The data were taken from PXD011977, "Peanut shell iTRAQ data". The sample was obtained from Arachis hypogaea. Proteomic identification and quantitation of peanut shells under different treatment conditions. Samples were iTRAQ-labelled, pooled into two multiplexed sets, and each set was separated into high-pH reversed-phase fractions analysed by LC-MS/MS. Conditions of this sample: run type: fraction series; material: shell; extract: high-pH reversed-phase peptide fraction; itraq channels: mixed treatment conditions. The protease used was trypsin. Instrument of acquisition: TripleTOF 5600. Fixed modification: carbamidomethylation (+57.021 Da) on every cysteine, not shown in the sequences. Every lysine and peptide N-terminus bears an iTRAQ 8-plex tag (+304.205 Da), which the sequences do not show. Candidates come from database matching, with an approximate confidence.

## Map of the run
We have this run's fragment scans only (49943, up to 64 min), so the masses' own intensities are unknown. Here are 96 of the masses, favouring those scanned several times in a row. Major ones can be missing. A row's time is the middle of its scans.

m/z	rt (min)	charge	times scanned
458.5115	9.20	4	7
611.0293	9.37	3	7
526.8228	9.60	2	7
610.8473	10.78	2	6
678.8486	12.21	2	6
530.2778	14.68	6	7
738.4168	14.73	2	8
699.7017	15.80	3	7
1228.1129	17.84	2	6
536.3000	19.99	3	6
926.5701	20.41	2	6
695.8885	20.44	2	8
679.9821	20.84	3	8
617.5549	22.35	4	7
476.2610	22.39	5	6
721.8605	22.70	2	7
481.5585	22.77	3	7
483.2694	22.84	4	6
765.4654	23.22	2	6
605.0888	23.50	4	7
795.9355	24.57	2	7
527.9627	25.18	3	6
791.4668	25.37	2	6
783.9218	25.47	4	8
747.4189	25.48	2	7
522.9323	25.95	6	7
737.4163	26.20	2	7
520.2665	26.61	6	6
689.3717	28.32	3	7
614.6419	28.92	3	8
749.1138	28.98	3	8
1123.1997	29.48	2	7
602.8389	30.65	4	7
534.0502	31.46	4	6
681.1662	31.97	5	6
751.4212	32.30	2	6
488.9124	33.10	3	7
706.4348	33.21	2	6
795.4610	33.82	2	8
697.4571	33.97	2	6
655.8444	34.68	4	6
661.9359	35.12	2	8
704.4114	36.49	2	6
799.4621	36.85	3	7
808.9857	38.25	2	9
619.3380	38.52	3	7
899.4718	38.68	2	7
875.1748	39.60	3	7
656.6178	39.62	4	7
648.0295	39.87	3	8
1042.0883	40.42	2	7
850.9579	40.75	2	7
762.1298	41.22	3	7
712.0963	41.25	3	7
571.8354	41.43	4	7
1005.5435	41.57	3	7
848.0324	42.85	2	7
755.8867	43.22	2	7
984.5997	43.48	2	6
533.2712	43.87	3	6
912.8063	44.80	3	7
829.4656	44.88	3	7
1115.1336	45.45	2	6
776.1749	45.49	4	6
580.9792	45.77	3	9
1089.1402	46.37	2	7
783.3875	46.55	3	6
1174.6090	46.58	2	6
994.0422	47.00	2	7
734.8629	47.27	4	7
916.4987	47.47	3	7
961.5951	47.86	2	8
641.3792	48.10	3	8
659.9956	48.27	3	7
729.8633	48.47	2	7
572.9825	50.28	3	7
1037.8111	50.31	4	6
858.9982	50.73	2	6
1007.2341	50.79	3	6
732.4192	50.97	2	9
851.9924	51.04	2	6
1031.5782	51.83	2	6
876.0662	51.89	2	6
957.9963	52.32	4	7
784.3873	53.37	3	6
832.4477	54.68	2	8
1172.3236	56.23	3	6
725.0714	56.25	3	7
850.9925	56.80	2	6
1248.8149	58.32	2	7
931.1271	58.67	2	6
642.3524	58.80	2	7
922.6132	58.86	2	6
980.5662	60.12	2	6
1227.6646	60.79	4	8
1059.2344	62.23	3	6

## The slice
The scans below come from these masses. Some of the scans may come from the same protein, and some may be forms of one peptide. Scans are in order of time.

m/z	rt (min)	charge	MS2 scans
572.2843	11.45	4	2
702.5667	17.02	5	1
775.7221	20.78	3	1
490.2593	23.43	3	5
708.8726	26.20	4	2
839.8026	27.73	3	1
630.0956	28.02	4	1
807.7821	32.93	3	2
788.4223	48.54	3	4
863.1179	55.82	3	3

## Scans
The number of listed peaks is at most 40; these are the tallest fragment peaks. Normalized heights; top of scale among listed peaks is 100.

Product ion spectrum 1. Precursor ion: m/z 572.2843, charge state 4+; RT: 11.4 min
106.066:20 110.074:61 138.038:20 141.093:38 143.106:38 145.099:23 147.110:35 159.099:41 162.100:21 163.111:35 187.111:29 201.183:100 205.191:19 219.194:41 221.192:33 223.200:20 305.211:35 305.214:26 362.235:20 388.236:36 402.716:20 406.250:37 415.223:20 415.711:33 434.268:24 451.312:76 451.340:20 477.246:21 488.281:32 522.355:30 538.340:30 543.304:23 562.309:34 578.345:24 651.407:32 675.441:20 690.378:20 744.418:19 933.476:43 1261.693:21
Rank 1: THFNELNQM[+15.9949]AEEAK (prob. 0.90)
Matched peaks: 451.312 -> y1, 110.074 -> Imm-H, 933.476 -> b5, 305.211 -> whole tag, 651.407 -> y3, 522.355 -> y2, 402.716 -> b4(2+), 690.378 -> b3

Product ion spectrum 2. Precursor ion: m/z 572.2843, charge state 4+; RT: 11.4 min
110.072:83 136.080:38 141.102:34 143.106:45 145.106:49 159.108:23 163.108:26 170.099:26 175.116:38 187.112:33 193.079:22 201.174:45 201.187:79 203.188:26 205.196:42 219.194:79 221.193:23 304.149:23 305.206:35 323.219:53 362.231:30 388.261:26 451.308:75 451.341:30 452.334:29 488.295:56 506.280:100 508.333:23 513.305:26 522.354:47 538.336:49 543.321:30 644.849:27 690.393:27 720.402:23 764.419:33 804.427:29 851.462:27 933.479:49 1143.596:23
The same precursor as scan 1 and at about the same time. The peaks in common include that scan's b3, b5 and y2.
Rank 1: THFNELNQM[+15.9949]AEEAK (prob. 0.90)
Matched peaks: 110.072 -> Imm-H, 933.479 -> b5, 522.354 -> y2, 543.321 -> b2, 804.427 -> b4, 690.393 -> b3, 851.462 -> y5, 1143.596 -> b7-NH3

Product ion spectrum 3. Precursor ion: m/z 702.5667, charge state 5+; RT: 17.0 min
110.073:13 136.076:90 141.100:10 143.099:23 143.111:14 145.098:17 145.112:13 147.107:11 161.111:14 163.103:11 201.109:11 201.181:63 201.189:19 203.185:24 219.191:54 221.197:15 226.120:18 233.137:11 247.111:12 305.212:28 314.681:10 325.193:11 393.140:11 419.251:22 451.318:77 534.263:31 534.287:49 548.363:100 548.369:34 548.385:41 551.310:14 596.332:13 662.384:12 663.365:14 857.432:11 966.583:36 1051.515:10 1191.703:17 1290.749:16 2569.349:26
Rank 1: NDKPQVASESVDREYLEYNDPK (prob. 0.90)
Matched peaks: 136.076 -> Imm-Y, 451.318 -> y1, 534.287 -> b2, 966.583 -> b3, 548.369 -> y2, 305.212 -> whole tag, 2569.349 -> b17, 419.251 -> b1, 1191.703 -> b5, 1290.749 -> b6, 393.140 -> internal YND, 1051.515 -> y6-H2O

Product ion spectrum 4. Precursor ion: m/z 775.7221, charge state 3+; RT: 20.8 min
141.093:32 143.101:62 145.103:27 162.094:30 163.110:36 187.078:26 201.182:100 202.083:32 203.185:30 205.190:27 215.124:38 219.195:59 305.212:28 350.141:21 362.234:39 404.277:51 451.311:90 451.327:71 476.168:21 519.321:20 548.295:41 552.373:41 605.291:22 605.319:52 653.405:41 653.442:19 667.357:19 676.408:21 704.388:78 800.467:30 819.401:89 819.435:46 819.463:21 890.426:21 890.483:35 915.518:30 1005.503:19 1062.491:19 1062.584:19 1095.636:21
Rank 1: GADGVDAN[+0.9840]GNSFDFTTK (prob. 0.85)
Matched peaks: 451.311 -> y1, 819.401 -> b6, 704.388 -> b5, 605.319 -> b4, 552.373 -> y2, 548.295 -> b3, 653.405 -> y3, 362.234 -> b1, 800.467 -> y4, 915.518 -> y5, 305.212 -> whole tag, 1062.584 -> y6, 1062.491 -> b9

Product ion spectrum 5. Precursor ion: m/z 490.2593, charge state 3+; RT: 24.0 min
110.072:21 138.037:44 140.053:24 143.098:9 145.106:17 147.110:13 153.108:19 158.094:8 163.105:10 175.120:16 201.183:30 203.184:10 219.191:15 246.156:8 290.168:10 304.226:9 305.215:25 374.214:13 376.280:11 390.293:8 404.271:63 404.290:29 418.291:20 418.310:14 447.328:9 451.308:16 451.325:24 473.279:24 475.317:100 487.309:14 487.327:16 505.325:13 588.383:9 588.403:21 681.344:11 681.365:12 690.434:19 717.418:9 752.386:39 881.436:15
Rank 1: unknown

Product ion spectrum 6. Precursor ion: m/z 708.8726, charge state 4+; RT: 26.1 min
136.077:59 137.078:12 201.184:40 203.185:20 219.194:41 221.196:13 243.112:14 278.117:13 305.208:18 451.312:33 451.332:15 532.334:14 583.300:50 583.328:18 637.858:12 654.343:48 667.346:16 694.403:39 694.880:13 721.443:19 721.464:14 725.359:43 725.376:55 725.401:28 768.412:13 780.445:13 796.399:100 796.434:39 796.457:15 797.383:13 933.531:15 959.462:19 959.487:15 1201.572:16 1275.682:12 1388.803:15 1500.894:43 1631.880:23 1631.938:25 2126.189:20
Rank 1: YDAAAYNQMILNARPN[+0.9840]GVNK (prob. 0.95)
Matched peaks: 796.399 -> b5, 136.077 -> Imm-Y, 725.376 -> b4, 583.300 -> b2, 654.343 -> b3, 1500.894 -> y11, 694.403 -> y10(2+), 451.312 -> y1, 1631.938 -> y12, 721.443 -> y4, 1201.572 -> b8, 959.487 -> b6, 933.531 -> y6, 637.858 -> y9(2+)

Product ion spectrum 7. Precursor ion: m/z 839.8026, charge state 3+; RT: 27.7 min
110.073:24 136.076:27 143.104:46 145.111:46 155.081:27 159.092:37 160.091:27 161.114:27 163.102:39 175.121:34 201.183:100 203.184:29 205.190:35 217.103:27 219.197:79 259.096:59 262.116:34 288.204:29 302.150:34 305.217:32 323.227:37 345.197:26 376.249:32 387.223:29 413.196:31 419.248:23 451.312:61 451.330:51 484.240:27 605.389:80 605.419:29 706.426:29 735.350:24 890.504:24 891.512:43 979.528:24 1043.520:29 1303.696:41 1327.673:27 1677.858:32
Rank 1: SITVNAVAPGFIASDM[+15.9949]TAK (prob. 0.30) / SLTVNAVAPGFIASDM[+15.9949]TAK (prob. 0.30) / SLHRHERPNDMIALLLAAR (prob. 0.15)
Matched peaks (top candidate): 605.389 -> y3-H2O, 451.312 -> y1, 1303.696 -> y9, 1043.520 -> y7

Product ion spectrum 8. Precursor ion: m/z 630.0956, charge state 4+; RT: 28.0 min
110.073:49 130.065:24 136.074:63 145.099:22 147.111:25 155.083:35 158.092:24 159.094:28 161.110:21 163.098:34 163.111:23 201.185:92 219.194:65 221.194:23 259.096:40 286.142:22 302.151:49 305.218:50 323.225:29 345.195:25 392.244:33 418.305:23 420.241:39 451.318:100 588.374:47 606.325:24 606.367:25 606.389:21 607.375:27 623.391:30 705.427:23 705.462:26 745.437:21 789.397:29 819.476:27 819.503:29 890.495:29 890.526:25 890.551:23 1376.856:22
Rank 1: SITVNAVAPGFIASDM[+15.9949]TAK (prob. 0.45) / SLTVNAVAPGFIASDM[+15.9949]TAK (prob. 0.45)
These differ only by I and L, which have the same mass.
Matched peaks (top candidate): 451.318 -> y1, 588.374 -> b3-H2O, 392.244 -> b1, 623.391 -> y3, 819.476 -> b5, 606.367 -> b3, 890.526 -> b6, 705.427 -> b4

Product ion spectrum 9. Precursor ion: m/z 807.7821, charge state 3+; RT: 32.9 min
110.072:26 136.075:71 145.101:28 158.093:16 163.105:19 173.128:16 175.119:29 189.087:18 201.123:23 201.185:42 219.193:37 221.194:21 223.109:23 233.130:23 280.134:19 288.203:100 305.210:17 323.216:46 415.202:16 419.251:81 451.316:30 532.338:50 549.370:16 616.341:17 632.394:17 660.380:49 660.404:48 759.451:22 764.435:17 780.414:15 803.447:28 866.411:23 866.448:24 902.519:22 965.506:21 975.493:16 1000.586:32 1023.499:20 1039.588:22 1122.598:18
Rank 1: AGIQEVHFLPFNPTDK (prob. 0.80)
Matched peaks: 451.316 -> y1, 803.447 -> b5, 110.072 -> Imm-H, 902.519 -> b6, 1039.588 -> b7, 1122.598 -> y7, 764.435 -> y4, 305.210 -> whole tag

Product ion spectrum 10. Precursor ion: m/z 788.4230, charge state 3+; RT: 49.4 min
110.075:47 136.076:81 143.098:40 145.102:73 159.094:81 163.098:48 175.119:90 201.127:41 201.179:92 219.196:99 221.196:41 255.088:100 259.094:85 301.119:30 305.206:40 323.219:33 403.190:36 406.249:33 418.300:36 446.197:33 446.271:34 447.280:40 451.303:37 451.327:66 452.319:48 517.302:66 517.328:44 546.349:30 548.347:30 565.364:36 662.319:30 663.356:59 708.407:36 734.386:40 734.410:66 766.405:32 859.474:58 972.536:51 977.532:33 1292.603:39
Rank 1: AATDAWGTVDVLINN[+0.9840]AGITR (prob. 0.80) / AATDAWGTVDVLIN[+0.9840]NAGITR (prob. 0.05)
Too few site-determining ions to place the modification firmly.
Matched peaks (top candidate): 175.119 -> y1, 159.094 -> Imm-W, 517.302 -> y5, 734.410 -> b5, 663.356 -> b4, 859.474 -> y8, 972.536 -> y9, 447.280 -> b2, 446.271 -> y4

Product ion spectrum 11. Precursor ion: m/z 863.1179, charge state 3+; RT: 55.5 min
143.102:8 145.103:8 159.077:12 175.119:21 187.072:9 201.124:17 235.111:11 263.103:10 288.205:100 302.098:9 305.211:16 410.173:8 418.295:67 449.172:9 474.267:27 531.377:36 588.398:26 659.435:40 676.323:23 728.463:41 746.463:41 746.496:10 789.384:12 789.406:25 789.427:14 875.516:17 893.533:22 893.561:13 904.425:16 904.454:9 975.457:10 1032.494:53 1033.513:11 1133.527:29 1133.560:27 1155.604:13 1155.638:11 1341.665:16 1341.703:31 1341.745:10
Rank 1: LLGASFFDADLTGADLSDADLR (prob. 0.99)
Matched peaks: 288.205 -> y2, 418.295 -> b1, 1032.494 -> y10, 728.463 -> b5-H2O, 746.463 -> b5, 659.435 -> b4, 531.377 -> b2, 1341.703 -> b10, 1133.527 -> y11, 474.267 -> y4, 588.398 -> b3, 789.406 -> y7, 676.323 -> y6, 893.533 -> b6, 175.119 -> y1, 201.124 -> internal LS, 875.516 -> b6-H2O, 904.425 -> y8, 305.211 -> whole tag, 159.077 -> internal AS, 1155.638 -> b8, 263.103 -> internal FD, 975.457 -> y9, 302.098 -> internal DAD, 187.072 -> internal DA

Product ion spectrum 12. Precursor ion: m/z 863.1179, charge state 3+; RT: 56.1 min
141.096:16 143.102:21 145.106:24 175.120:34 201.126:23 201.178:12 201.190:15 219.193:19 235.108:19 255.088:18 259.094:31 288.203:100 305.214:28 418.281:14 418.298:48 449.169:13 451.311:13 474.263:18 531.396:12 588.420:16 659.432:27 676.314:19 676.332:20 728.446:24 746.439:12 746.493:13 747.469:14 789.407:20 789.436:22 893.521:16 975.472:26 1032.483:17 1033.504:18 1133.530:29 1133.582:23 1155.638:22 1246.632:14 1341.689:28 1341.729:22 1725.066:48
Same precursor as scan 11. Shared peaks include scan 11's y1, y2, y4, y6, y7, y9, y10 and y11.
Rank 1: LLGASFFDADLTGADLSDADLR (prob. 0.99)
Matched peaks: 288.203 -> y2, 418.298 -> b1, 175.120 -> y1, 1133.530 -> y11, 1341.689 -> b10, 305.214 -> whole tag, 659.432 -> b4, 975.472 -> y9, 1155.638 -> b8, 789.407 -> y7, 676.332 -> y6, 235.108 -> internal SF, 474.263 -> y4, 1032.483 -> y10, 1246.632 -> y12, 449.169 -> internal FDAD

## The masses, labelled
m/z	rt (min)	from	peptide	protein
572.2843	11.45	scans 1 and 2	THFNELNQM[+15.9949]AEEAK	Plasma membrane ATPase (A0A445B027)
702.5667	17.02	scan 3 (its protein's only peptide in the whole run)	NDKPQVASESVDREYLEYNDPK	Light-regulated protein (A0A445CTC5) (rests on one peptide)
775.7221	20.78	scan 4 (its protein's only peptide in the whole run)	GADGVDAN[+0.9840]GNSFDFTTK	Serine/threonine-protein phosphatase 2A 55 kDa regulatory subunit B (A0A444XD35) (rests on one peptide)
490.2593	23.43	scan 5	unknown	-
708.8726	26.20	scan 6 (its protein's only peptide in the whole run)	YDAAAYNQMILNARPN[+0.9840]GVNK	Beta-amylase (A0A445A5U4) (rests on one peptide)
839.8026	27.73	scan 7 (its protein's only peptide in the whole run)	SITVNAVAPGFIASDM[+15.9949]TAK (only a guess)	3-oxoacyl-[acyl-carrier-protein] reductase (A0A445B9N4), if the peptide is right (rests on one peptide)
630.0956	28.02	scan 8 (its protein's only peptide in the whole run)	SITVNAVAPGFIASDM[+15.9949]TAK (I or L uncertain)	3-oxoacyl-[acyl-carrier-protein] reductase (A0A445B9N4) (rests on one peptide)
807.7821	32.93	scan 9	AGIQEVHFLPFNPTDK (uncertain)	Plasma membrane ATPase (A0A445B027), if the peptide is right
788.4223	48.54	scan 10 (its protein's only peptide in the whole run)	AATDAWGTVDVLINN[+0.9840]AGITR (site uncertain)	3-oxoacyl-[acyl-carrier-protein] reductase (A0A445B9N4) (rests on one peptide)
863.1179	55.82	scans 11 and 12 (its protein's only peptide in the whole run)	LLGASFFDADLTGADLSDADLR	Thylakoid lumenal 15 kDa protein (A0A444ZW84) (rests on one peptide)

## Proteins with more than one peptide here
- Scans 8 and 10: 2 peptides of 3-oxoacyl-[acyl-carrier-protein] reductase (Ahy_A10g050549, A0A445B9N4). These scans cover residues 236-255 and 337-355 of its 759 residues. Scan 7 may belong here too.